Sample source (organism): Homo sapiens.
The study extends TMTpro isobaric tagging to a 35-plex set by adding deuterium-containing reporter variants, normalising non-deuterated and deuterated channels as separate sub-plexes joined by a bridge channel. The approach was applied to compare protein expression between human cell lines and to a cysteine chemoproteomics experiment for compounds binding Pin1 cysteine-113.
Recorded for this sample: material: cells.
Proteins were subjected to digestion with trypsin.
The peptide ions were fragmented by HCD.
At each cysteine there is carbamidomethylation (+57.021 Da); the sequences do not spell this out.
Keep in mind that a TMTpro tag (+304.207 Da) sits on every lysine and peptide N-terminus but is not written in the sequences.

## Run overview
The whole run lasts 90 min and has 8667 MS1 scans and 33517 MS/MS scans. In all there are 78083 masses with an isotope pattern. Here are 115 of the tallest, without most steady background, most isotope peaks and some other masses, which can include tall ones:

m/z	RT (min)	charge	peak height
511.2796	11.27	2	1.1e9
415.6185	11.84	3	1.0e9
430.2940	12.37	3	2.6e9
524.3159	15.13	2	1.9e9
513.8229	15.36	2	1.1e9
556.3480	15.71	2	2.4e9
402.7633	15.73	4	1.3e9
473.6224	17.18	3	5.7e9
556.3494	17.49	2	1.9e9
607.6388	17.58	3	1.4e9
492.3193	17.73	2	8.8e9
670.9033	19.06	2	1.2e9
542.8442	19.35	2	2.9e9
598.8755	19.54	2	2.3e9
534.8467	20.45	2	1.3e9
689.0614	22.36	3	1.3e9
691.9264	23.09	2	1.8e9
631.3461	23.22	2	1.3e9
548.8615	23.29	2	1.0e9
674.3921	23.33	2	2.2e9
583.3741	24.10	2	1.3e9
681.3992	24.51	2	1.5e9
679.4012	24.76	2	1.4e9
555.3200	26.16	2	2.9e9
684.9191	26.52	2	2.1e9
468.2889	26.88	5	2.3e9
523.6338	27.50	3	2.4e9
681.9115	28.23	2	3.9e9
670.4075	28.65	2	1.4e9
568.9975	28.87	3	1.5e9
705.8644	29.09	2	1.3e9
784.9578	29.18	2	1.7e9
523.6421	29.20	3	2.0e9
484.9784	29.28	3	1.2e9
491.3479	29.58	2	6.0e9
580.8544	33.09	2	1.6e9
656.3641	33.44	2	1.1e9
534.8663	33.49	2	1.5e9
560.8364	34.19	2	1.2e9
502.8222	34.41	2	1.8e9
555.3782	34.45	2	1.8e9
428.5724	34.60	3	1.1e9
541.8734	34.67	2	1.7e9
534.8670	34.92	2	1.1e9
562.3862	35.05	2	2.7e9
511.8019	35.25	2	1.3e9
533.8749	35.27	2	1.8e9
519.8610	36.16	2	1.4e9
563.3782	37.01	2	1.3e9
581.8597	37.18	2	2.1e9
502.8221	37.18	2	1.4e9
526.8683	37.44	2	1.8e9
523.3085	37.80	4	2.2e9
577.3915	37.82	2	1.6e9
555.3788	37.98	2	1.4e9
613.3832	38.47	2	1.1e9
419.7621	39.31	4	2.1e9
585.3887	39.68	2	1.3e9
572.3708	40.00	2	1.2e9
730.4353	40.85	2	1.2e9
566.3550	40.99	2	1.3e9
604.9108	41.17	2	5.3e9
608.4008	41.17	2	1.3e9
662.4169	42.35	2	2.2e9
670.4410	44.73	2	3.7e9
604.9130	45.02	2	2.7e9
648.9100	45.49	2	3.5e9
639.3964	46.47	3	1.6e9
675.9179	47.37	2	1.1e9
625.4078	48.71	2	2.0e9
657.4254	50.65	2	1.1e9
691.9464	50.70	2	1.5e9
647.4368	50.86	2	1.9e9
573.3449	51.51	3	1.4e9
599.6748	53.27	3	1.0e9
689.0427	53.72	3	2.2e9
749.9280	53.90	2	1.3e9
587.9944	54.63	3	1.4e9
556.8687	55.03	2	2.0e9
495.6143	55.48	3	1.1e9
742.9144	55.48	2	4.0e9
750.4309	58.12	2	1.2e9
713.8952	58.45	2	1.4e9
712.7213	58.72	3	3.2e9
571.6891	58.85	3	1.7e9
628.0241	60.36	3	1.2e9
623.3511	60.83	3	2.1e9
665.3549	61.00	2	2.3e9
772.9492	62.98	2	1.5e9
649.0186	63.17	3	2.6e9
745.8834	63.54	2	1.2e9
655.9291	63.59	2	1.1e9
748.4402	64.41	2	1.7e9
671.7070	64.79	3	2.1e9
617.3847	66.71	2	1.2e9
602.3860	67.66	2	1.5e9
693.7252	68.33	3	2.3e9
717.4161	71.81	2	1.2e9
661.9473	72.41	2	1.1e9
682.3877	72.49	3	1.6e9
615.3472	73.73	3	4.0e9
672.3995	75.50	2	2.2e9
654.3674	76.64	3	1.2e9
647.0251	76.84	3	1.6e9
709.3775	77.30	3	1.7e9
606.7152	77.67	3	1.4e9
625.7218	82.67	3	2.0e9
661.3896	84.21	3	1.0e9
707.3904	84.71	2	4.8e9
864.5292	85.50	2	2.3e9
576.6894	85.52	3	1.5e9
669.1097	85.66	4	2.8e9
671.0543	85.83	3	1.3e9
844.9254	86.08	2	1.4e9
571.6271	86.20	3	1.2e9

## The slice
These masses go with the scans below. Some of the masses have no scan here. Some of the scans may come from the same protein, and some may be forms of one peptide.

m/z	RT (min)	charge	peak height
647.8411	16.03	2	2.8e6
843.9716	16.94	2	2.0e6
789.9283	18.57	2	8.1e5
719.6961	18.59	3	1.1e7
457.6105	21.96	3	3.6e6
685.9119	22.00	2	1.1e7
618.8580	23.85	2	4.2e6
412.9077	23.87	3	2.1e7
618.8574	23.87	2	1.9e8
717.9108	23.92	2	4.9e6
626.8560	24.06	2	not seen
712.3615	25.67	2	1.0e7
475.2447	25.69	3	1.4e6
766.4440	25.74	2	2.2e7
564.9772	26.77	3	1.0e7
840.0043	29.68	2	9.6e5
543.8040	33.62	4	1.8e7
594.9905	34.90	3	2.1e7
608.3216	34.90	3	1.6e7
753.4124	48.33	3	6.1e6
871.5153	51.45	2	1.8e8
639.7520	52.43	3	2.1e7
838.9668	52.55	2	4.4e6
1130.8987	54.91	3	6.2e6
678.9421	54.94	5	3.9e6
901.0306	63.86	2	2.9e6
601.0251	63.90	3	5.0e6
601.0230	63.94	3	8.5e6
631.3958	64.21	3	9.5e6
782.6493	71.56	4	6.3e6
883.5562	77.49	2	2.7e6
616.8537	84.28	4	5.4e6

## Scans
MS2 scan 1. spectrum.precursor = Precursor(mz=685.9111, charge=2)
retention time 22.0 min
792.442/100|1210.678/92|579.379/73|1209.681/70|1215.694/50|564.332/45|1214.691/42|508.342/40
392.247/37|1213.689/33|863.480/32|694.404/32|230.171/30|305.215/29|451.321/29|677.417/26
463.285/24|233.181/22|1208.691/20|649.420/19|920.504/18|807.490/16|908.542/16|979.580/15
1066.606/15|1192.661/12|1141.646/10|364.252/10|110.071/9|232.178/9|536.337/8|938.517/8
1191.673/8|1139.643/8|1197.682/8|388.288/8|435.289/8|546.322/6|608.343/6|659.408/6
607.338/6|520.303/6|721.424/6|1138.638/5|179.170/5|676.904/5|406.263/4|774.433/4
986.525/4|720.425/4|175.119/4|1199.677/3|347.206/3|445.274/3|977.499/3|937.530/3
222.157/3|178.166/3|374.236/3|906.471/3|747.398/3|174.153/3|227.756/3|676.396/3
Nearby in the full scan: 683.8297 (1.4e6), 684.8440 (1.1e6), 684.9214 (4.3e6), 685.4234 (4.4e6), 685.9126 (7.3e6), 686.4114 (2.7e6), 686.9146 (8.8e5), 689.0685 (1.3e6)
Top candidate: SATLDAGK 0.99
From: ATP-dependent RNA helicase DHX15 (DHX15, O43143)
Identified fragments:
m/z 305.215: intact tag
m/z 364.252: a1
m/z 392.247: b1
m/z 435.289: a2
m/z 445.274: b2-H2O
m/z 451.321: y1
m/z 463.285: b2
m/z 508.342: y2
m/z 536.337: a3
m/z 546.322: b3-H2O
m/z 564.332: b3
m/z 579.379: y3
m/z 649.420: a4
m/z 659.408: b4-H2O
m/z 676.396: y4-H2O
m/z 676.904: precursor-H2O++
m/z 677.417: b4
m/z 694.404: y4
m/z 774.433: b5-H2O
m/z 792.442: b5
m/z 807.490: y5
m/z 863.480: b6
m/z 908.542: y6
m/z 920.504: b7
m/z 979.580: y7

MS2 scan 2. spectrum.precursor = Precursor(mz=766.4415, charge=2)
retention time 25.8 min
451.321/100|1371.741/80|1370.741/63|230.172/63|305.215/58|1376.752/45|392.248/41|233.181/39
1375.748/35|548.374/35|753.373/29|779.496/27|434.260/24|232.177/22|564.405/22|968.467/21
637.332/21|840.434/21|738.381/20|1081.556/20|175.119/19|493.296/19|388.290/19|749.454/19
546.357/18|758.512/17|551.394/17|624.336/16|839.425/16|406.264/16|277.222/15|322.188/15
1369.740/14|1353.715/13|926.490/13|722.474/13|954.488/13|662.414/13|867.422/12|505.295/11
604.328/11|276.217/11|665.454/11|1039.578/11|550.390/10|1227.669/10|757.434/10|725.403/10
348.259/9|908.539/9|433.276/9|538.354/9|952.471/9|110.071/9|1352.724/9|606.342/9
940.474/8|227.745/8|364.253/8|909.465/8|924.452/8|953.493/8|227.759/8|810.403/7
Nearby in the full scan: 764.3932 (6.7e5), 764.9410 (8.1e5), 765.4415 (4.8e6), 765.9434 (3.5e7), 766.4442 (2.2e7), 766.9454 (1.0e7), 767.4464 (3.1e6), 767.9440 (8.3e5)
Top candidate: STMEGGTLK 0.90
From: 1-phosphatidylinositol 4,5-bisphosphate phosphodiesterase gamma-2 (PLCG2, P16885)
Identified fragments:
m/z 305.215: intact tag
m/z 364.253: a1
m/z 392.248: b1
m/z 451.321: y1
m/z 493.296: b2
m/z 564.405: y2
m/z 624.336: b3
m/z 665.454: y3
m/z 722.474: y4
m/z 753.373: b4
m/z 757.434: precursor-H2O++
m/z 779.496: y5
m/z 810.403: b5
m/z 839.425: a6
m/z 867.422: b6
m/z 908.539: y6
m/z 940.474: a7
m/z 968.467: b7
m/z 1039.578: y7
m/z 1081.556: b8

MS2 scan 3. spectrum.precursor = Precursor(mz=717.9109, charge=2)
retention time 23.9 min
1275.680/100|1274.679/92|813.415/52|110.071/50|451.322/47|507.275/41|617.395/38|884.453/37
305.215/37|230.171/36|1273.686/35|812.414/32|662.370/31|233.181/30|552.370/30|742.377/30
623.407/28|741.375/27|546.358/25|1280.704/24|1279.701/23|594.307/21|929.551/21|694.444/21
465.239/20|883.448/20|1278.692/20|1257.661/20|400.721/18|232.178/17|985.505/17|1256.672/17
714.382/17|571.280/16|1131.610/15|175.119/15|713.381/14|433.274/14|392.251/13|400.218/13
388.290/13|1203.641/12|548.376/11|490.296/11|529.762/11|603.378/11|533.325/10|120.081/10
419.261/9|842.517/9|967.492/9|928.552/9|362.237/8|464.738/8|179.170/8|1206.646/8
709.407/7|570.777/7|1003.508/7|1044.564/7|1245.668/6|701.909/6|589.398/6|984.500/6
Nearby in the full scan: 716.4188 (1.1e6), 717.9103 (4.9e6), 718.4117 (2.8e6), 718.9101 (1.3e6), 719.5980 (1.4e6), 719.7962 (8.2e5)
Top candidate: SDSFAATK 0.99
From: Protein Shroom2 (SHROOM2, Q13796)
Identified fragments:
m/z 120.081: immonium F
m/z 305.215: intact tag
m/z 392.251: b1
m/z 451.322: y1
m/z 507.275: b2
m/z 552.370: y2
m/z 594.307: b3
m/z 623.407: y3
m/z 694.444: y4
m/z 713.381: a4
m/z 741.375: b4
m/z 812.414: b5
m/z 883.448: b6
m/z 928.552: y6
m/z 984.500: b7

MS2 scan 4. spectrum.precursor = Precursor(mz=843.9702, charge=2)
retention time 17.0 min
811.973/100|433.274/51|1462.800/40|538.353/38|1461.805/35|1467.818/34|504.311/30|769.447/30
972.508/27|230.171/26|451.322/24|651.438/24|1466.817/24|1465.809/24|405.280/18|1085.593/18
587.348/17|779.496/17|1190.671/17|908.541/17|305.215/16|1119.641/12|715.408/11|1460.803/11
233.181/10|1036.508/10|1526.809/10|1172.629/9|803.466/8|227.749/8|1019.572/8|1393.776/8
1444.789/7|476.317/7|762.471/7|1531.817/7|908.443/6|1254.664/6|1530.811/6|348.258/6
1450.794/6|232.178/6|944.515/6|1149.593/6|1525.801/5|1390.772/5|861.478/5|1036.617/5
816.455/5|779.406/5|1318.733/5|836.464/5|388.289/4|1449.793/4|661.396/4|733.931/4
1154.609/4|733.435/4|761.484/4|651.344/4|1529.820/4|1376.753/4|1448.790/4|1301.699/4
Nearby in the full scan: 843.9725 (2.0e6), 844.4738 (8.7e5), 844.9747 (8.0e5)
Top candidate: QAM(+15.99)QEQLSK 0.99
From: U3 small nucleolar RNA-associated protein 14 homolog A (UTP14A, Q9BVJ6)
Identified fragments:
m/z 305.215: intact tag
m/z 405.280: a1
m/z 433.274: b1
m/z 451.322: y1
m/z 476.317: a2
m/z 504.311: b2
m/z 538.353: y2
m/z 587.348: b3-CH4SO
m/z 651.344: b3
m/z 651.438: y3
m/z 715.408: b4-CH4SO
m/z 761.484: y4-H2O
m/z 762.471: y4-NH3
m/z 779.406: b4
m/z 779.496: y4
m/z 811.973: precursor-CH4SO++
m/z 908.443: b5
m/z 908.541: y5
m/z 972.508: b6-CH4SO
m/z 1019.572: y6-NH3
m/z 1036.508: b6
m/z 1085.593: b7-CH4SO
m/z 1119.641: y7-CH4SO
m/z 1149.593: b7
m/z 1172.629: b8-CH4SO
m/z 1190.671: y8-CH4SO
m/z 1254.664: y8

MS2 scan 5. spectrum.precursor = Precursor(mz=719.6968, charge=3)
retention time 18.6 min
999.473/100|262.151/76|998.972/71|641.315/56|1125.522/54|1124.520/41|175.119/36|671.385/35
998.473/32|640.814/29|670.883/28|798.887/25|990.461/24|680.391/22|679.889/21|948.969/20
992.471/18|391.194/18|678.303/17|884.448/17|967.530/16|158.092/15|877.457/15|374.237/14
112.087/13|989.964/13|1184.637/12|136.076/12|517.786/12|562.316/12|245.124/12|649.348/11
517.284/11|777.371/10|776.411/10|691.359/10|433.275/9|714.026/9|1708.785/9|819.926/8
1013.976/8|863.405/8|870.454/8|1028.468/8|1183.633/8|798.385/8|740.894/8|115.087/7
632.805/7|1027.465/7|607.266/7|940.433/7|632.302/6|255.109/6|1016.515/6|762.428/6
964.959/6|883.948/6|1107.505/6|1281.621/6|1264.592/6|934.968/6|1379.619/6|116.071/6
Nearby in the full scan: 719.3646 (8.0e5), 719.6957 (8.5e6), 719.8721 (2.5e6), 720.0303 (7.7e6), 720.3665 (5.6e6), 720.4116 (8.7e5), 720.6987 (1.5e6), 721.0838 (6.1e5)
Top candidate: QESLDRPSYVASEESR 0.99
From: Ankyrin repeat and SOCS box protein 6 (ASB6, Q9NWX5)
Identified fragments:
m/z 112.087: immonium R-NH3
m/z 136.076: immonium Y
m/z 158.092: y1-NH3
m/z 175.119: y1
m/z 245.124: y2-NH3
m/z 262.151: y2
m/z 391.194: y3
m/z 433.275: b1
m/z 517.284: b6++
m/z 517.786: b6++ iso1
m/z 562.316: b2
m/z 607.266: y5
m/z 632.302: y11-NH3++
m/z 632.805: y11-NH3++ iso1
m/z 640.814: y11++
m/z 649.348: b3
m/z 678.303: y6
m/z 714.026: precursor-NH3+++
m/z 762.428: b4
m/z 777.371: y7
m/z 798.385: y14++
m/z 877.457: b5
m/z 883.948: b13++
m/z 940.433: y8
m/z 1027.465: y9
m/z 1028.468: y9 iso1
m/z 1107.505: y10-NH3
m/z 1124.520: y10
m/z 1125.522: y10 iso1

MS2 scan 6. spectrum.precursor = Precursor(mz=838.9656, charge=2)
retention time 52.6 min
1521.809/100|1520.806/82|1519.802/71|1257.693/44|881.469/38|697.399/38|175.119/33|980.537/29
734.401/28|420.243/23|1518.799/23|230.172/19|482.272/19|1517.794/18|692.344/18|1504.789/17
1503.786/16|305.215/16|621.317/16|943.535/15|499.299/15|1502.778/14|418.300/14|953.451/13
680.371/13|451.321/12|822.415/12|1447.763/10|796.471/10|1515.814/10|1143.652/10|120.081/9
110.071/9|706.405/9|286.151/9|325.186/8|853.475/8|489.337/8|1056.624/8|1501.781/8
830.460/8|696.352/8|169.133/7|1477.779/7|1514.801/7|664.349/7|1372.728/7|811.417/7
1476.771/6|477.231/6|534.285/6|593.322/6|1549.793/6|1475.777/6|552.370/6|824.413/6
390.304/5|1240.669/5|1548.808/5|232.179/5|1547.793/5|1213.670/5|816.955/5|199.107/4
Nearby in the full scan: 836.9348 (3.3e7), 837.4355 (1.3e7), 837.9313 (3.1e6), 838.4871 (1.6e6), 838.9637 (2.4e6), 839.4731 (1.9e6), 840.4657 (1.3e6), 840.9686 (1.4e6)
Top candidate: DNSLFVPTPVQR 0.99
From: Phytanoyl-CoA dioxygenase domain-containing protein 1 (PHYHD1, Q5SRE7)
Identified fragments:
m/z 120.081: immonium F
m/z 175.119: y1
m/z 286.151: y2-NH3
m/z 305.215: intact tag
m/z 325.186: internal-PVQ
m/z 420.243: b1
m/z 482.272: y4-NH3
m/z 499.299: y4
m/z 534.285: b2
m/z 593.322: a3
m/z 621.317: b3
m/z 680.371: y6-NH3
m/z 697.399: y6
m/z 706.405: a4
m/z 734.401: b4
m/z 796.471: y7
m/z 830.460: precursor-NH3++
m/z 853.475: a5
m/z 881.469: b5
m/z 943.535: y8
m/z 980.537: b6
m/z 1056.624: y9
m/z 1143.652: y10
m/z 1240.669: y11-NH3
m/z 1257.693: y11

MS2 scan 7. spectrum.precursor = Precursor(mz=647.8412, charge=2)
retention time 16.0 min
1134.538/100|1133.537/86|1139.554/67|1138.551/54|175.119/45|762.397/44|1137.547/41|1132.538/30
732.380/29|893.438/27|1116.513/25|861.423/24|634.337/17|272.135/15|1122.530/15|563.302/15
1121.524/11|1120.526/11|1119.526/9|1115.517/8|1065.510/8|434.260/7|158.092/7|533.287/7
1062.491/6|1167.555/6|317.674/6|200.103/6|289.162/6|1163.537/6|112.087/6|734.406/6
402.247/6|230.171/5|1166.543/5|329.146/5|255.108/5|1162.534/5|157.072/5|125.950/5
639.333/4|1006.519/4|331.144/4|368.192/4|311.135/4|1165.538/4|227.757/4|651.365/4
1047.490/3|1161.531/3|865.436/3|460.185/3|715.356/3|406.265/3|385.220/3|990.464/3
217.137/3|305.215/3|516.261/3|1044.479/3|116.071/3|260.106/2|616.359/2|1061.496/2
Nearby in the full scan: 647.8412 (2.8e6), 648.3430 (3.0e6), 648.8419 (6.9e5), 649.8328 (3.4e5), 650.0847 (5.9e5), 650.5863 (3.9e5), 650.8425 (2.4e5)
Top candidate: EEAQMINR 0.99
From: Ankyrin repeat and SOCS box protein 6 (ASB6, Q9NWX5)
Identified fragments:
m/z 112.087: immonium R-NH3
m/z 158.092: y1-NH3
m/z 175.119: y1
m/z 272.135: y2-NH3
m/z 289.162: y2
m/z 305.215: intact tag
m/z 311.135: internal-EAQ-H2O
m/z 329.146: internal-EAQ
m/z 331.144: internal-AQM
m/z 385.220: y3-NH3
m/z 402.247: y3
m/z 406.265: a1
m/z 434.260: b1
m/z 460.185: internal-EAQM
m/z 516.261: y4-NH3
m/z 533.287: y4
m/z 563.302: b2
m/z 634.337: b3
m/z 639.333: precursor-NH3++
m/z 715.356: y6-NH3
m/z 732.380: y6
m/z 734.406: a4
m/z 762.397: b4
m/z 861.423: y7
m/z 893.438: b5
m/z 1006.519: b6

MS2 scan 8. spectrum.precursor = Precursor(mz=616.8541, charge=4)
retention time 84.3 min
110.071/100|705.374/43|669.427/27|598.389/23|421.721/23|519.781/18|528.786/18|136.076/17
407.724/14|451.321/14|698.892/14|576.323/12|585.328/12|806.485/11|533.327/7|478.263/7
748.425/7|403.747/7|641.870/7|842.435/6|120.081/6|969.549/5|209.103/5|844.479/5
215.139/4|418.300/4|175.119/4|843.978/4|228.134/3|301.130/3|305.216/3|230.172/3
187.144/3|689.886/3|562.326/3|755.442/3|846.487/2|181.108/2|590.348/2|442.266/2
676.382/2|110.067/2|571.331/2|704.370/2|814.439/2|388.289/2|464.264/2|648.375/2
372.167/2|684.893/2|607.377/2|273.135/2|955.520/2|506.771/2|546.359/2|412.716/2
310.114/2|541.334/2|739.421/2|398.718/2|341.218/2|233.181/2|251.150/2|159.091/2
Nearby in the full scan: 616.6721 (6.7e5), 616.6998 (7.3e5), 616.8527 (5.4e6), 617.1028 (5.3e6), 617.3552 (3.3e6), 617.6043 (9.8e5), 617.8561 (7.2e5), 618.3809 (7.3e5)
Top candidate: IDGDHLTLLNVYHAFK 0.99
From: ATP-dependent RNA helicase DHX15 (DHX15, O43143)
Identified fragments:
m/z 110.071: immonium H
m/z 120.081: immonium F
m/z 136.076: immonium Y
m/z 181.108: internal-HA-CO
m/z 187.144: internal-LT-CO
m/z 209.103: internal-HA
m/z 215.139: internal-LT
m/z 228.134: internal-LN
m/z 251.150: internal-HL
m/z 273.135: internal-YH-CO
m/z 301.130: internal-YH
m/z 305.216: intact tag
m/z 310.114: internal-GDH
m/z 341.218: internal-LLN
m/z 372.167: internal-YHA
m/z 403.747: y4++
m/z 412.716: b5-H2O++
m/z 418.300: b1
m/z 421.721: b5++
m/z 442.266: internal-TLLN
m/z 451.321: y1
m/z 478.263: b6++
m/z 519.781: b7-H2O++
m/z 528.786: b7++
m/z 533.327: b2
m/z 576.323: b8-H2O++
m/z 585.328: b8++
m/z 590.348: b3
m/z 598.389: y2
m/z 641.870: b9++
m/z 648.375: y8++
m/z 669.427: y3
m/z 689.886: b10-H2O++
m/z 698.892: b10++
m/z 705.374: b4
m/z 739.421: b11-H2O++
m/z 748.425: b11++
m/z 755.442: y10++
m/z 806.485: y4
m/z 814.439: a5
m/z 842.435: b5
m/z 955.520: b6
m/z 969.549: y5

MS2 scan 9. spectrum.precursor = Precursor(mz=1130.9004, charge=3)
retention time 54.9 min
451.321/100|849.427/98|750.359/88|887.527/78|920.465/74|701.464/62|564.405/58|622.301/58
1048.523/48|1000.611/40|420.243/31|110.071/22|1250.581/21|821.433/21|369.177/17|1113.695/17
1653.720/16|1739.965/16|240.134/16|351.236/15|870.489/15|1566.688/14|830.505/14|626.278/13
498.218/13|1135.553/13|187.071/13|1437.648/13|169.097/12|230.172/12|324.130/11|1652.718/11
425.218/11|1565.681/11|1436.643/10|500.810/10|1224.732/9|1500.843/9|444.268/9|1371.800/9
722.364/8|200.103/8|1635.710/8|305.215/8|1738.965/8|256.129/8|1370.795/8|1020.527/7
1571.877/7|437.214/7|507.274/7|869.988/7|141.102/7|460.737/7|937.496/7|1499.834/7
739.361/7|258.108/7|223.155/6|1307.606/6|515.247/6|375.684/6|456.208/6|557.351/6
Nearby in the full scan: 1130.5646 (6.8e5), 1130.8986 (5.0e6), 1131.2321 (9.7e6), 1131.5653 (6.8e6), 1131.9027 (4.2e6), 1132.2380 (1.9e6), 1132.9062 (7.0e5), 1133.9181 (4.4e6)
Top candidate: DSDQVAQSDGEESPAAEEQLLGEHIK 0.99
From: Protein transport protein Sec31A (SEC31A, O94979)
Identified fragments:
m/z 110.071: immonium H
m/z 141.102: internal-PA-CO
m/z 169.097: internal-PA
m/z 187.071: internal-GE
m/z 200.103: internal-AQ
m/z 240.134: internal-PAA
m/z 256.129: internal-SPA
m/z 258.108: internal-EQ
m/z 305.215: intact tag
m/z 324.130: internal-GEH
m/z 351.236: y3++
m/z 369.177: internal-PAAE
m/z 420.243: b1
m/z 437.214: internal-LGEH
m/z 444.268: y5++
m/z 451.321: y1
m/z 498.218: internal-PAAEE
m/z 500.810: y6++
m/z 507.274: b2
m/z 557.351: y7++
m/z 564.405: y2
m/z 622.301: b3
m/z 626.278: internal-PAAEEQ
m/z 701.464: y3
m/z 722.364: a4
m/z 750.359: b4
m/z 821.433: a5
m/z 830.505: y4
m/z 849.427: b5
m/z 869.988: y13++
m/z 887.527: y5
m/z 920.465: b6
m/z 1000.611: y6
m/z 1020.527: a7
m/z 1048.523: b7
m/z 1113.695: y7
m/z 1135.553: b8
m/z 1224.732: y8-NH3
m/z 1250.581: b9
m/z 1307.606: b10
m/z 1370.795: y9
m/z 1371.800: y9 iso1
m/z 1436.643: b11
m/z 1437.648: b11 iso1
m/z 1499.834: y10
m/z 1500.843: y10 iso1
m/z 1565.681: b12
m/z 1566.688: b12 iso1
m/z 1652.718: b13
m/z 1653.720: b13 iso1
m/z 1738.965: y13
m/z 1739.965: y13 iso1

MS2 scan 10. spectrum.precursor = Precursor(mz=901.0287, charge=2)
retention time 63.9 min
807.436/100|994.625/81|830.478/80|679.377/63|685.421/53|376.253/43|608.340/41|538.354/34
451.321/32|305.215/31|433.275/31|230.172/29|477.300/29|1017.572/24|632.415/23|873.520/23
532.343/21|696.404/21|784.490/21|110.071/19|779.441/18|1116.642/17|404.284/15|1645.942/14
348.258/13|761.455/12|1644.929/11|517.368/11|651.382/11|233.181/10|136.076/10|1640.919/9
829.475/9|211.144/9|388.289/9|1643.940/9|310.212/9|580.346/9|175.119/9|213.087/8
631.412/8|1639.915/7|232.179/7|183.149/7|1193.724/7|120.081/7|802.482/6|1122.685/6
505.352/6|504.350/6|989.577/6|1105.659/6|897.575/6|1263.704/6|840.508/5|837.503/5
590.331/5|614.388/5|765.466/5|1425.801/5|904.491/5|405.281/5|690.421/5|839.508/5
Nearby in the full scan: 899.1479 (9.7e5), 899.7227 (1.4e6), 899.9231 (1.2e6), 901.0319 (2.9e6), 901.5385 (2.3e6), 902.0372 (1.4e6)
Top candidate: ATMAQPLVFSK 0.99
From: KN motif and ankyrin repeat domain-containing protein 1 (KANK1, Q14678)
Identified fragments:
m/z 120.081: immonium F
m/z 183.149: internal-PL-CO
m/z 211.144: internal-PL
m/z 305.215: intact tag
m/z 310.212: internal-PLV
m/z 348.258: a1
m/z 376.253: b1
m/z 451.321: y1
m/z 477.300: b2
m/z 538.354: y2
m/z 580.346: a3
m/z 590.331: b3-H2O
m/z 608.340: b3
m/z 651.382: a4
m/z 679.377: b4
m/z 685.421: y3
m/z 779.441: a5
m/z 784.490: y4
m/z 807.436: b5
m/z 897.575: y5
m/z 904.491: b6
m/z 989.577: a7
m/z 994.625: y6
m/z 1017.572: b7
m/z 1105.659: y7-NH3
m/z 1116.642: b8
m/z 1122.685: y7
m/z 1193.724: y8
m/z 1263.704: b9
m/z 1425.801: y10

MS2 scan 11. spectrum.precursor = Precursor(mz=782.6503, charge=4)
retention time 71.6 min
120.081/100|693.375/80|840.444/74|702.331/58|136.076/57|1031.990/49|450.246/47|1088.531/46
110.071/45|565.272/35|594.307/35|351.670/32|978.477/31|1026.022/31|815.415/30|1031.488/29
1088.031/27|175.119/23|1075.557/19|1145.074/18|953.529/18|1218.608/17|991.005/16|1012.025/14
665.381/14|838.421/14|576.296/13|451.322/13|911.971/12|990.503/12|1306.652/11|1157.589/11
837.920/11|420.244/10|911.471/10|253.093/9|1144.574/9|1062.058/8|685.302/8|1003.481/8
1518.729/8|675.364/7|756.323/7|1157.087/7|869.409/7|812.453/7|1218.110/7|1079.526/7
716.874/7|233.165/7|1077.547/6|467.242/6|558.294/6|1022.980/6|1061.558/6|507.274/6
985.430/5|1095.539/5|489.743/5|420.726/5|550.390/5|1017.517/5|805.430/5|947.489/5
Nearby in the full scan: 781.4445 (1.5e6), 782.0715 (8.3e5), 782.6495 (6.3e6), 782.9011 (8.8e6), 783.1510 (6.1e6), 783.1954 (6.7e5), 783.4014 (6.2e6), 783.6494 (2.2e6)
Top candidate: DSSVFILGNTDRPDASAVYLHDFQR 0.99
From: 1-phosphatidylinositol 4,5-bisphosphate phosphodiesterase gamma-2 (PLCG2, P16885)
Identified fragments:
m/z 110.071: immonium H
m/z 120.081: immonium F
m/z 136.076: immonium Y
m/z 175.119: y1
m/z 253.093: internal-HD
m/z 351.670: y5++
m/z 420.244: b1
m/z 450.246: y3
m/z 489.743: y7++
m/z 507.274: b2
m/z 565.272: y4
m/z 576.296: b3-H2O
m/z 594.307: b3
m/z 665.381: a4
m/z 675.364: b4-H2O
m/z 685.302: y5-NH3
m/z 693.375: b4
m/z 702.331: y5
m/z 805.430: b12++
m/z 815.415: y6
m/z 837.920: y14++
m/z 838.421: y14++ iso1
m/z 840.444: b5
m/z 911.471: b14++
m/z 911.971: b14++ iso1
m/z 953.529: b6
m/z 978.477: y7
m/z 990.503: b16++
m/z 991.005: b16++ iso1
m/z 1017.517: b17-NH3++
m/z 1022.980: y18-NH3++
m/z 1026.022: b17++
m/z 1031.488: y18++
m/z 1031.990: y18++ iso1
m/z 1075.557: b18++
m/z 1077.547: y8
m/z 1079.526: y19-NH3++
m/z 1088.031: y19++
m/z 1088.531: y19++ iso1
m/z 1144.574: y20++
m/z 1145.074: y20++ iso1
m/z 1157.087: b19++
m/z 1157.589: b19++ iso1
m/z 1218.110: y21++
m/z 1218.608: y21++ iso1
m/z 1306.652: y11
m/z 1518.729: y13

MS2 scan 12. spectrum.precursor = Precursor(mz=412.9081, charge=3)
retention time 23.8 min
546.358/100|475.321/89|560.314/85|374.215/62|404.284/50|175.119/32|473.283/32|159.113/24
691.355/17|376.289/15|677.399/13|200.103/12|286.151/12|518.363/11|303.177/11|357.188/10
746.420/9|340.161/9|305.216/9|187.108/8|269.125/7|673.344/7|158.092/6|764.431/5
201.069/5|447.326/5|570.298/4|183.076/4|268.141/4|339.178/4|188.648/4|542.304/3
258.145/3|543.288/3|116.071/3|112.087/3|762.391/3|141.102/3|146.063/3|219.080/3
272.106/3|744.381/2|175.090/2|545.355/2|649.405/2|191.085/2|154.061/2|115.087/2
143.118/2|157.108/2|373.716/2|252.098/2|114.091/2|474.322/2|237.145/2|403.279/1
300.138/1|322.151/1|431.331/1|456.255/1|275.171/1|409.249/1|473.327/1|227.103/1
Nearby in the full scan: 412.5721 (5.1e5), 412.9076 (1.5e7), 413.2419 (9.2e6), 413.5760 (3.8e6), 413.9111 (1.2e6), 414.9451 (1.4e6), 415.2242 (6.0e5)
Top candidate: VAAMSVAQR 0.99
From: ATP-dependent RNA helicase DHX15 (DHX15, O43143)
Identified fragments:
m/z 112.087: immonium R-NH3
m/z 157.108: y1-H2O
m/z 158.092: y1-NH3
m/z 159.113: internal-SV-CO
m/z 175.119: y1
m/z 187.108: internal-SV
m/z 191.085: internal-MS-CO
m/z 200.103: internal-AQ
m/z 201.069: internal-MS-H2O
m/z 219.080: internal-MS
m/z 237.145: y4++
m/z 258.145: internal-SVA
m/z 286.151: y2-NH3
m/z 303.177: y2
m/z 305.216: intact tag
m/z 357.188: y3-NH3
m/z 374.215: y3
m/z 376.289: a1
m/z 404.284: b1
m/z 447.326: a2
m/z 456.255: y4-NH3
m/z 473.283: y4
m/z 475.321: b2
m/z 518.363: a3
m/z 542.304: y5-H2O
m/z 543.288: y5-NH3
m/z 546.358: b3
m/z 560.314: y5
m/z 649.405: a4
m/z 673.344: y6-H2O
m/z 677.399: b4
m/z 691.355: y6
m/z 744.381: y7-H2O
m/z 746.420: b5-H2O
m/z 762.391: y7
m/z 764.431: b5

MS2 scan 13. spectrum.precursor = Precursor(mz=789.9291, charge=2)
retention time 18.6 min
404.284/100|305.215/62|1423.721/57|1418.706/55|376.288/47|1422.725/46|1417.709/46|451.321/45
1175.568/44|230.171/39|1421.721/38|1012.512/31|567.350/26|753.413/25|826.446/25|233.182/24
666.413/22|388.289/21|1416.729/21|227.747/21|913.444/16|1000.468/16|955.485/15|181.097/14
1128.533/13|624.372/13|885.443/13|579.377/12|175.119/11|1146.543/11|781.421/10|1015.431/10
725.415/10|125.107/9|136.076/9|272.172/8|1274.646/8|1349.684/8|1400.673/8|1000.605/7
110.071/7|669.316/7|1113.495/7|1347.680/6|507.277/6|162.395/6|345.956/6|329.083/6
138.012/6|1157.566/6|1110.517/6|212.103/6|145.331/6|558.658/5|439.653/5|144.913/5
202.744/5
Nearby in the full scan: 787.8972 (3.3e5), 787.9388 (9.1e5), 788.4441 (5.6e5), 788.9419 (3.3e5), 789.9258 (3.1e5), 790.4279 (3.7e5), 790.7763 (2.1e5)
Top candidate: VYGECSQK 0.99
From: Serine/threonine-protein kinase haspin (HASPIN, Q8TF76)
Identified fragments:
m/z 136.076: immonium Y
m/z 305.215: intact tag
m/z 376.288: a1
m/z 404.284: b1
m/z 451.321: y1
m/z 567.350: b2
m/z 579.377: y2
m/z 624.372: b3
m/z 666.413: y3
m/z 725.415: a4
m/z 753.413: b4
m/z 781.421: precursor-NH3++
m/z 826.446: y4
m/z 913.444: b5
m/z 955.485: y5
m/z 1000.468: b6
m/z 1012.512: y6
m/z 1110.517: b7-H2O
m/z 1128.533: b7
m/z 1157.566: y7-H2O
m/z 1175.568: y7

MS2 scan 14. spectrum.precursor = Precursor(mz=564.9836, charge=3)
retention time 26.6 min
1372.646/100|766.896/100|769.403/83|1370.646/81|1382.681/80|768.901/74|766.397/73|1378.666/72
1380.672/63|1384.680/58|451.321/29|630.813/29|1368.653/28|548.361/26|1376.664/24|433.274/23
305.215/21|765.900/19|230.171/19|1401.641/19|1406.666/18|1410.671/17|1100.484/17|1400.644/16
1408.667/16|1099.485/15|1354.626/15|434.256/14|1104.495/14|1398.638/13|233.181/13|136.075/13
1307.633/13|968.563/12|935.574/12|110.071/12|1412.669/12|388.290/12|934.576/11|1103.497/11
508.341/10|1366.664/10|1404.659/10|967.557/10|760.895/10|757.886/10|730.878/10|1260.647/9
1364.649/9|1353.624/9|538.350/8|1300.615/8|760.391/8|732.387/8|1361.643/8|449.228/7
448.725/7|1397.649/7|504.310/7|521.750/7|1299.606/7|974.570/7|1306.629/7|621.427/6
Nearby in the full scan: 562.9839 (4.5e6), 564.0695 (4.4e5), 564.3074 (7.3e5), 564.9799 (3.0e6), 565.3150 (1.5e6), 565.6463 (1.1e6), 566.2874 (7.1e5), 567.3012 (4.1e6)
Top candidate: no reliable match

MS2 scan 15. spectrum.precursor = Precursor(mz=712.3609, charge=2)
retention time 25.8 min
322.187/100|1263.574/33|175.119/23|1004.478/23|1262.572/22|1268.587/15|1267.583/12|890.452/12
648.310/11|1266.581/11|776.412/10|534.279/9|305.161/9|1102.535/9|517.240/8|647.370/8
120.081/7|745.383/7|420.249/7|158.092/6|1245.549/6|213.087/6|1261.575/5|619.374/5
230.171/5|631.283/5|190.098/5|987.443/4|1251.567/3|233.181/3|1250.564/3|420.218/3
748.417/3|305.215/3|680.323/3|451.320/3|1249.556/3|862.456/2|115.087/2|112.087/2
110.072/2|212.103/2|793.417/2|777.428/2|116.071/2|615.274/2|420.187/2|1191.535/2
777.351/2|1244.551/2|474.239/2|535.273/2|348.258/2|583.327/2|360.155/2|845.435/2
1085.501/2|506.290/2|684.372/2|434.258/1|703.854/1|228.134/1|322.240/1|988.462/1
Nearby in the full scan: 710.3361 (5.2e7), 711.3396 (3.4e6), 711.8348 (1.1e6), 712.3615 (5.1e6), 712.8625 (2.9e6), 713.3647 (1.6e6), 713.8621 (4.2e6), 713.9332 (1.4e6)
Top candidate: DNLENPDFR 0.99
From: 1-phosphatidylinositol 4,5-bisphosphate phosphodiesterase gamma-2 (PLCG2, P16885)
Identified fragments:
m/z 112.087: immonium R-NH3
m/z 120.081: immonium F
m/z 158.092: y1-NH3
m/z 175.119: y1
m/z 212.103: internal-NP
m/z 213.087: internal-PD
m/z 228.134: internal-NL
m/z 305.161: y2-NH3
m/z 305.215: intact tag
m/z 322.187: y2
m/z 360.155: internal-PDF
m/z 420.187: y3-NH3
m/z 506.290: a2
m/z 517.240: y4-NH3
m/z 534.279: b2
m/z 619.374: a3
m/z 631.283: y5-NH3
m/z 647.370: b3
m/z 648.310: y5
m/z 703.854: precursor-NH3++
m/z 748.417: a4
m/z 776.412: b4
m/z 777.351: y6
m/z 862.456: a5
m/z 890.452: b5
m/z 987.443: y8-NH3
m/z 1004.478: y8
m/z 1085.501: b7-NH3
m/z 1102.535: b7

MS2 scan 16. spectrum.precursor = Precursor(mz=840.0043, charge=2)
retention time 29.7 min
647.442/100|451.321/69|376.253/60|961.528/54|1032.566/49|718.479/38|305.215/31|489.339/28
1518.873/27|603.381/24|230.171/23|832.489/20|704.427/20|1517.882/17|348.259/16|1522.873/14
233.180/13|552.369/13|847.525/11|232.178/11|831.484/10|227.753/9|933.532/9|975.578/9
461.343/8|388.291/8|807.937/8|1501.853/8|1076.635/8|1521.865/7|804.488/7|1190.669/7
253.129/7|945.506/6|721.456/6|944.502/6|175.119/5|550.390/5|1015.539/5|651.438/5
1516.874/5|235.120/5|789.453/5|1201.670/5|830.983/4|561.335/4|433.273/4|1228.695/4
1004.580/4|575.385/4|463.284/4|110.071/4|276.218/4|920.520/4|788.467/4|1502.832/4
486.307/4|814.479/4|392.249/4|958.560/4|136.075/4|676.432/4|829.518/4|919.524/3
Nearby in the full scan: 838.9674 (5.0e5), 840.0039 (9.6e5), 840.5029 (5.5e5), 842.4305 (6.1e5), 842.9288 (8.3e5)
Top candidate: AINTQEAPVK 0.99
From: Huntingtin-interacting protein 1-related protein (HIP1R, O75146)
Identified fragments:
m/z 305.215: intact tag
m/z 348.259: a1
m/z 376.253: b1
m/z 451.321: y1
m/z 461.343: a2
m/z 489.339: b2
m/z 550.390: y2
m/z 575.385: a3
m/z 603.381: b3
m/z 647.442: y3
m/z 676.432: a4
m/z 704.427: b4
m/z 718.479: y4
m/z 804.488: a5
m/z 814.479: b5-H2O
m/z 829.518: y5-H2O
m/z 831.484: precursor-NH3++
m/z 832.489: b5
m/z 847.525: y5
m/z 933.532: a6
m/z 944.502: b6-NH3
m/z 945.506: b6-NH3 iso1
m/z 958.560: y6-NH3
m/z 961.528: b6
m/z 975.578: y6
m/z 1015.539: b7-NH3
m/z 1032.566: b7
m/z 1076.635: y7
m/z 1190.669: y8
m/z 1228.695: b9

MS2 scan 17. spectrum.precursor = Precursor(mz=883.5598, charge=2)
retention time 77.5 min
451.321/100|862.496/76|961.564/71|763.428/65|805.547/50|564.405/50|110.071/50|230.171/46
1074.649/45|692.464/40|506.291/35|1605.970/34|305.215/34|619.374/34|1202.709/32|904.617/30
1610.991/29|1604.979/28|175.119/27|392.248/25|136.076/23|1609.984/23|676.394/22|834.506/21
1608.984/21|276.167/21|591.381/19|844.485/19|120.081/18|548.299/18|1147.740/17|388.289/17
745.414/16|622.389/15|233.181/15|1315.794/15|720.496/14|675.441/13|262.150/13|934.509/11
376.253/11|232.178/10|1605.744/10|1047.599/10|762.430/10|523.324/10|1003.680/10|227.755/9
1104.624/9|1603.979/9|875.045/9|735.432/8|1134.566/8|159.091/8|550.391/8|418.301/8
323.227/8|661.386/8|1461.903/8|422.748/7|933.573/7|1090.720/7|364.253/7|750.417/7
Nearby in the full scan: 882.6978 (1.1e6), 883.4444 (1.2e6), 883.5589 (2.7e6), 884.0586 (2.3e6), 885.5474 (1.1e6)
Top candidate: SNLGSVVLQLK 0.99
From: ATP-dependent RNA helicase DHX15 (DHX15, O43143)
Identified fragments:
m/z 305.215: intact tag
m/z 364.253: a1
m/z 392.248: b1
m/z 451.321: y1
m/z 506.291: b2
m/z 564.405: y2
m/z 591.381: a3
m/z 619.374: b3
m/z 675.441: y3-NH3
m/z 676.394: b4
m/z 692.464: y3
m/z 735.432: a5
m/z 745.414: b5-H2O
m/z 763.428: b5
m/z 805.547: y4
m/z 834.506: a6
m/z 844.485: b6-H2O
m/z 862.496: b6
m/z 875.045: precursor-NH3++
m/z 904.617: y5
m/z 933.573: a7
m/z 961.564: b7
m/z 1003.680: y6
m/z 1074.649: b8
m/z 1090.720: y7
m/z 1147.740: y8
m/z 1202.709: b9
m/z 1315.794: b10
Likely co-fragmented peptide: QDLTTALGLVK (2+, m/z 884.05): b2 548.299, y2 550.391, b3 661.386, y4 720.496, b4 762.430, b7 1047.599, b8 1104.624

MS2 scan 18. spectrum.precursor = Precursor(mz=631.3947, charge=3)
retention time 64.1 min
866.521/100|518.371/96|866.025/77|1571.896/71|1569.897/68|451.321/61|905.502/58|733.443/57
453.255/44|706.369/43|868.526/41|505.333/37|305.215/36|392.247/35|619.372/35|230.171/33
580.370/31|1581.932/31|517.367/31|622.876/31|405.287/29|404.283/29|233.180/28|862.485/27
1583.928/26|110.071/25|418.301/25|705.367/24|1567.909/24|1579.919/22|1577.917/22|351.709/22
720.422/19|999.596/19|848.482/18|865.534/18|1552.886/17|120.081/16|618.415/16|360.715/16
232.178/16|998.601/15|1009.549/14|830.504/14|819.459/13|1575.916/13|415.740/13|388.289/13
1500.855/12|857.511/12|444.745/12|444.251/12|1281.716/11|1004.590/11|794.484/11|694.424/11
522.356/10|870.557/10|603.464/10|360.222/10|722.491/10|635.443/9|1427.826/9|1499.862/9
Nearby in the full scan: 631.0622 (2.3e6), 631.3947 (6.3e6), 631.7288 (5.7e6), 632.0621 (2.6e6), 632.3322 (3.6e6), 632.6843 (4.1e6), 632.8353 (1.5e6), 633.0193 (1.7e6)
Top candidate: SILDEFKK 0.99
From: 1-phosphatidylinositol 4,5-bisphosphate phosphodiesterase gamma-2 (PLCG2, P16885)
Identified fragments:
m/z 120.081: immonium F
m/z 305.215: intact tag
m/z 392.247: b1
m/z 451.321: y1
m/z 505.333: b2
m/z 580.370: y4++
m/z 618.415: b3
m/z 694.424: y6++
m/z 733.443: b4
m/z 862.485: b5
m/z 1009.549: b6

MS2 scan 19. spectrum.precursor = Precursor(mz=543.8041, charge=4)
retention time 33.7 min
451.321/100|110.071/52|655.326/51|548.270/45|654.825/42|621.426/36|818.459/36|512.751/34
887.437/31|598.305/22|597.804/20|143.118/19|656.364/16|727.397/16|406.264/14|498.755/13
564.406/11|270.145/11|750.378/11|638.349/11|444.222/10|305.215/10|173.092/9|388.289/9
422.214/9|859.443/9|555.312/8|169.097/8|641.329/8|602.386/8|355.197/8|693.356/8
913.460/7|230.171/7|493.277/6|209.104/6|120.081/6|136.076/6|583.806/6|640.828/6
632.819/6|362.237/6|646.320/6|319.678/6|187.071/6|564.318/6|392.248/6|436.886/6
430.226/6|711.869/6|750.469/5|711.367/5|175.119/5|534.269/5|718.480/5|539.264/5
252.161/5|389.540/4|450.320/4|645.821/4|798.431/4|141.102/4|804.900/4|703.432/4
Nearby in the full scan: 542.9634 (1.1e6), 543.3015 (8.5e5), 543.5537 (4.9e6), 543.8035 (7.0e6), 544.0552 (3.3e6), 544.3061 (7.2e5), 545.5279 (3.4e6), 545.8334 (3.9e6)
Top candidate: GMAEGHHAVNIEGLK selected as M+1 0.99
From: KN motif and ankyrin repeat domain-containing protein 1 (KANK1, Q14678)
Identified fragments:
m/z 110.071: immonium H
m/z 187.071: internal-EG
m/z 209.104: internal-HA
m/z 305.215: intact tag
m/z 362.237: b1
m/z 422.214: internal-HAVN
m/z 436.886: b10+++
m/z 444.222: b6++
m/z 451.321: y1
m/z 493.277: b2
m/z 512.751: b7++
m/z 539.264: b8-H2O++
m/z 548.270: b8++
m/z 564.318: b3
m/z 564.406: y2
m/z 597.804: b9++
m/z 598.305: b9++ iso1
m/z 621.426: y3
m/z 645.821: b10-H2O++
m/z 646.320: b10-H2O++ iso1
m/z 654.825: b10++
m/z 655.326: b10++ iso1
m/z 693.356: b4
m/z 711.367: b11++
m/z 711.869: b11++ iso1
m/z 750.378: b5
m/z 750.469: y4
m/z 859.443: a6
m/z 887.437: b6

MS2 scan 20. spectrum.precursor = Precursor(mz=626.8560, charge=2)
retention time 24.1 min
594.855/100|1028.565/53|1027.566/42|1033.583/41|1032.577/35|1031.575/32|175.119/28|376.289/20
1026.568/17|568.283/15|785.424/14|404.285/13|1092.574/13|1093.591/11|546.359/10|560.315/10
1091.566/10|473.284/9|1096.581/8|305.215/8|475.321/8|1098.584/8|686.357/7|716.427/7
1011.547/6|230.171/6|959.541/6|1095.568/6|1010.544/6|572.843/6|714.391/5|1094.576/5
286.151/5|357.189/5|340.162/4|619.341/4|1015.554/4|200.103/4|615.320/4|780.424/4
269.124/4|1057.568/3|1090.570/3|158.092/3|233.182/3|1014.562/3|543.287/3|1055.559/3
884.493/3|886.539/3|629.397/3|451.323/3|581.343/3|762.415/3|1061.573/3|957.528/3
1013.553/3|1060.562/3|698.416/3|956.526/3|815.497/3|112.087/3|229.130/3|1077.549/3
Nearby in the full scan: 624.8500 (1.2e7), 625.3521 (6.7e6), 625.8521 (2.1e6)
Against scan 12, the neutral mass is about 15.99 Da heavier. Recurring here: scan 12's b1, b2, b3, y1, y4 and y5. Moved by the same mass: scan 12's b5 to 780.424.
Top candidate: VAAM(+15.99)SVAQR 0.99
From: ATP-dependent RNA helicase DHX15 (DHX15, O43143)
Identified fragments:
m/z 112.087: immonium R-NH3
m/z 158.092: y1-NH3
m/z 175.119: y1
m/z 286.151: y2-NH3
m/z 305.215: intact tag
m/z 357.189: y3-NH3
m/z 376.289: a1
m/z 404.285: b1
m/z 473.284: y4
m/z 475.321: b2
m/z 543.287: y5-NH3
m/z 546.359: b3
m/z 560.315: y5
m/z 594.855: precursor-CH4SO++
m/z 629.397: b4-CH4SO
m/z 714.391: y7-CH4SO
m/z 716.427: b5-CH4SO
m/z 762.415: b5-H2O
m/z 780.424: b5
m/z 785.424: y8-CH4SO
m/z 815.497: b6-CH4SO
m/z 1061.573: b8-NH3

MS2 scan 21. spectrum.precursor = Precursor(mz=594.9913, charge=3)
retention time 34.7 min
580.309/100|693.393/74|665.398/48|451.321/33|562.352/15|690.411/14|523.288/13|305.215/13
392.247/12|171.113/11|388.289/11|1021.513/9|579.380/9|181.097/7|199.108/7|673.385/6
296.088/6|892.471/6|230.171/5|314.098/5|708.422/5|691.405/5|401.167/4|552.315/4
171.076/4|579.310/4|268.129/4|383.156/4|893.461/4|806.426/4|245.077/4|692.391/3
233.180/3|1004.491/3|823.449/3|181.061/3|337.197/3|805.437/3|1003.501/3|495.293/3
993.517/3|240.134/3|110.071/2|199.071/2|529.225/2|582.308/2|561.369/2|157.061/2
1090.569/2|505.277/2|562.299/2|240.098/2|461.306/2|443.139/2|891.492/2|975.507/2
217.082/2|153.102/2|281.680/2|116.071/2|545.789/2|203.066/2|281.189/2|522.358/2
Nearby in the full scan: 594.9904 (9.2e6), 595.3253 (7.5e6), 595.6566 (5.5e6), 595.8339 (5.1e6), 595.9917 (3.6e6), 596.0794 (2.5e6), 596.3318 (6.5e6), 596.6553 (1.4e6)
Top candidate: SMGLPTS(-18.01)DEQK 0.80; else SMGLPTSD(-18.01)EQK 0.05
The peaks do not settle the modification site.
From: Nuclear migration protein nudC (NUDC, Q9Y266)
Identified fragments, taking the likeliest candidate:
m/z 171.076: internal-TS(-18.01)
m/z 171.113: internal-GL
m/z 181.097: internal-PT-H2O
m/z 199.108: internal-PT
m/z 217.082: internal-DE-CO
m/z 245.077: internal-DE
m/z 268.129: internal-PTS(-18.01)
m/z 281.680: y2-NH3++
m/z 296.088: internal-S(-18.01)DE-H2O
m/z 305.215: intact tag
m/z 314.098: internal-S(-18.01)DE
m/z 383.156: internal-PTS(-18.01)D
m/z 392.247: b1
m/z 451.321: y1
m/z 495.293: a2
m/z 505.277: b2-H2O
m/z 523.288: b2
m/z 545.789: y7++
m/z 552.315: a3
m/z 561.369: y2-H2O
m/z 562.299: b3-H2O
m/z 562.352: y2-NH3
m/z 579.380: y2
m/z 580.309: b3
m/z 665.398: a4
m/z 690.411: y3-H2O
m/z 693.393: b4
m/z 708.422: y3
m/z 805.437: y4-H2O
m/z 806.426: y4-NH3
m/z 823.449: y4
m/z 891.492: b6
m/z 892.471: y5
m/z 975.507: y6-H2O
m/z 993.517: y6
m/z 1090.569: y7

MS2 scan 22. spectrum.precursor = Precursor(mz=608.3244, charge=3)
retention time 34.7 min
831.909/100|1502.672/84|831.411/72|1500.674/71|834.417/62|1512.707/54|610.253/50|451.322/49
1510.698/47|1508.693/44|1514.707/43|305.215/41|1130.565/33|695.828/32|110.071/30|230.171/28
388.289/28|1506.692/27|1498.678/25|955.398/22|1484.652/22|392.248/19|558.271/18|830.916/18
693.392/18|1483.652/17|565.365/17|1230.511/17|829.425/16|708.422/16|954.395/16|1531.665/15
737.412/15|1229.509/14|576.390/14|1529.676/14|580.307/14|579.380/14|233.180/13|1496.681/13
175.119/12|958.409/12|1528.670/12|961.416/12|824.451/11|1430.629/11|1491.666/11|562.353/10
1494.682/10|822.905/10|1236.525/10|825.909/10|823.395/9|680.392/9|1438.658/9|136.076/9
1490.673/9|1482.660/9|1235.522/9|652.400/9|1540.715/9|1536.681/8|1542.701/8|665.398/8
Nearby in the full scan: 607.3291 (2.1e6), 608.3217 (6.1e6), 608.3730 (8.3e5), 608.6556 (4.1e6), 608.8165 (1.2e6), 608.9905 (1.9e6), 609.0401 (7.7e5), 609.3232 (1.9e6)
Top candidate: SMGLPTSDEQK + a sodium ion in place of a proton (+21.982 Da) (site open) 0.40
From: Nuclear migration protein nudC (NUDC, Q9Y266), if the peptide is right
Identified fragments:
m/z 305.215: intact tag
m/z 392.248: b1
m/z 451.322: y1
m/z 562.353: y2-NH3
m/z 579.380: y2
m/z 580.307: b3
m/z 665.398: a4
m/z 693.392: b4
m/z 708.422: y3
m/z 1130.565: y7

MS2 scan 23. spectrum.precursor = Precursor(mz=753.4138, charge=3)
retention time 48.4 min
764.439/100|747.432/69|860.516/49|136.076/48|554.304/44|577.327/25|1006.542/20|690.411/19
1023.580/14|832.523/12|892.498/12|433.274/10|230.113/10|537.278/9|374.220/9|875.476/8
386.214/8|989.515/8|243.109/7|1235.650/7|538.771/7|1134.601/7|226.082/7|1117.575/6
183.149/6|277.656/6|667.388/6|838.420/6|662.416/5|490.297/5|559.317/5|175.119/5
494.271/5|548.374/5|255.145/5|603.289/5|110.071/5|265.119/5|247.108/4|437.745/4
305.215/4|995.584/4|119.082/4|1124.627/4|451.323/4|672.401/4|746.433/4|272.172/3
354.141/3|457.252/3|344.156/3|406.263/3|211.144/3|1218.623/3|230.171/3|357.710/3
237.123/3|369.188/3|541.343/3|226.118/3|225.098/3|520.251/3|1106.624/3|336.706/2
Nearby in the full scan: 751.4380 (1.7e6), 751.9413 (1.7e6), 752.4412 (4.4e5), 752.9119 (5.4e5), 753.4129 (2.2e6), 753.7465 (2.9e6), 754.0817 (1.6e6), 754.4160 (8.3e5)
Top candidate: QGSIGLYTQNQPLPAGGPR 0.99
From: Mediator of RNA polymerase II transcription subunit 12 (MED12, Q93074)
Identified fragments:
m/z 136.076: immonium Y
m/z 175.119: y1
m/z 183.149: internal-PL-CO
m/z 211.144: internal-PL
m/z 226.118: internal-QP
m/z 230.113: internal-TQ
m/z 237.123: internal-YT-CO
m/z 243.109: internal-QN
m/z 247.108: internal-YT-H2O
m/z 255.145: y2-NH3
m/z 265.119: internal-YT
m/z 272.172: y2
m/z 277.656: y6++
m/z 305.215: intact tag
m/z 344.156: internal-TQN
m/z 369.188: y4-NH3
m/z 386.214: y4
m/z 433.274: b1
m/z 457.252: y5
m/z 490.297: b2
m/z 537.278: y6-NH3
m/z 554.304: y6
m/z 559.317: b3-H2O
m/z 577.327: b3
m/z 662.416: a4
m/z 667.388: y7
m/z 672.401: b4-H2O
m/z 690.411: b4
m/z 747.432: b5
m/z 764.439: y8
m/z 832.523: a6
m/z 860.516: b6
m/z 875.476: y9-NH3
m/z 892.498: y9
m/z 989.515: y10-NH3
m/z 995.584: a7
m/z 1006.542: y10
m/z 1023.580: b7
m/z 1106.624: b8-H2O
m/z 1117.575: y11-NH3
m/z 1124.627: b8
m/z 1134.601: y11
m/z 1218.623: y12-NH3
m/z 1235.650: y12

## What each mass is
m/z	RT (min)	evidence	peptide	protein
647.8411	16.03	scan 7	EEAQMINR	ASB6
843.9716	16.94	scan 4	QAM(+15.99)QEQLSK	UTP14A
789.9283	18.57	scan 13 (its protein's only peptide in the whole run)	VYGECSQK	HASPIN (rests on one peptide)
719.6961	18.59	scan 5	QESLDRPSYVASEESR	ASB6
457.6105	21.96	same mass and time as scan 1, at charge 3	SATLDAGK	DHX15
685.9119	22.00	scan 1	SATLDAGK	DHX15
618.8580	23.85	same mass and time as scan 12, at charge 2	VAAMSVAQR	DHX15
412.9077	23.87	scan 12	VAAMSVAQR	DHX15
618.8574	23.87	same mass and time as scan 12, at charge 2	VAAMSVAQR	DHX15
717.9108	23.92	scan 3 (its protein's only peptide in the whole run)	SDSFAATK	SHROOM2 (rests on one peptide)
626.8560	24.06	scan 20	VAAM(+15.99)SVAQR	DHX15
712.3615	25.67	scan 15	DNLENPDFR	PLCG2
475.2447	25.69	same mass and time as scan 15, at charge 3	DNLENPDFR	PLCG2
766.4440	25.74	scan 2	STMEGGTLK	PLCG2
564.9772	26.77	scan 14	no label	-
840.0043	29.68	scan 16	AINTQEAPVK	HIP1R
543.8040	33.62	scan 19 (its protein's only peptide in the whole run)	GMAEGHHAVNIEGLK selected as M+1	KANK1 (rests on one peptide)
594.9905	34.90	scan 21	SMGLPTS(-18.01)DEQK (site uncertain)	NUDC
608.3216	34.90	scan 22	SMGLPTSDEQK and a sodium ion in place of a proton (+21.982 Da), position not fixed by the fragments (only a guess)	NUDC, if the peptide is right
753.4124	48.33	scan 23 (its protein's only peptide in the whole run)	QGSIGLYTQNQPLPAGGPR	MED12 (rests on one peptide)
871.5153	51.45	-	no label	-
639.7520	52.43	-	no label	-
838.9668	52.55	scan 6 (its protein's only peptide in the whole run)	DNSLFVPTPVQR	PHYHD1 (rests on one peptide)
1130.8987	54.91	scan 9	DSDQVAQSDGEESPAAEEQLLGEHIK	SEC31A
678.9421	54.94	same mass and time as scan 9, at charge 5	DSDQVAQSDGEESPAAEEQLLGEHIK	SEC31A
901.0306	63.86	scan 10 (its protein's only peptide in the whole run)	ATMAQPLVFSK	KANK1 (rests on one peptide)
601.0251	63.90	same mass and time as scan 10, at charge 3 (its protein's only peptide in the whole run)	ATMAQPLVFSK	KANK1 (rests on one peptide)
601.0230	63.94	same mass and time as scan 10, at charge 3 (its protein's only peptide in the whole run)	ATMAQPLVFSK	KANK1 (rests on one peptide)
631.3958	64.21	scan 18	SILDEFKK	PLCG2
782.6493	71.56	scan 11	DSSVFILGNTDRPDASAVYLHDFQR	PLCG2
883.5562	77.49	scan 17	SNLGSVVLQLK	DHX15
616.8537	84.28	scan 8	IDGDHLTLLNVYHAFK	DHX15

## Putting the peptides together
- Scans 1, 8, 12, 17 and 20: 4 peptides of ATP-dependent RNA helicase DHX15 (DHX15, O43143). These scans cover residues 196-204, 292-299, 505-515 and 620-635 of its 795 residues.
- Scans 2, 11, 15 and 18: 4 peptides of 1-phosphatidylinositol 4,5-bisphosphate phosphodiesterase gamma-2 (PLCG2, P16885). These scans cover residues 216-248, 590-598 and 945-953 of its 1265 residues.
- Scans 5 and 7: 2 peptides of Ankyrin repeat and SOCS box protein 6 (ASB6, Q9NWX5). These scans cover residues 33-48 and 230-237 of its 421 residues.
- Scans 10 and 19: 2 peptides of KN motif and ankyrin repeat domain-containing protein 1 (KANK1, Q14678). These scans cover residues 504-514 and 1045-1059 of its 1352 residues.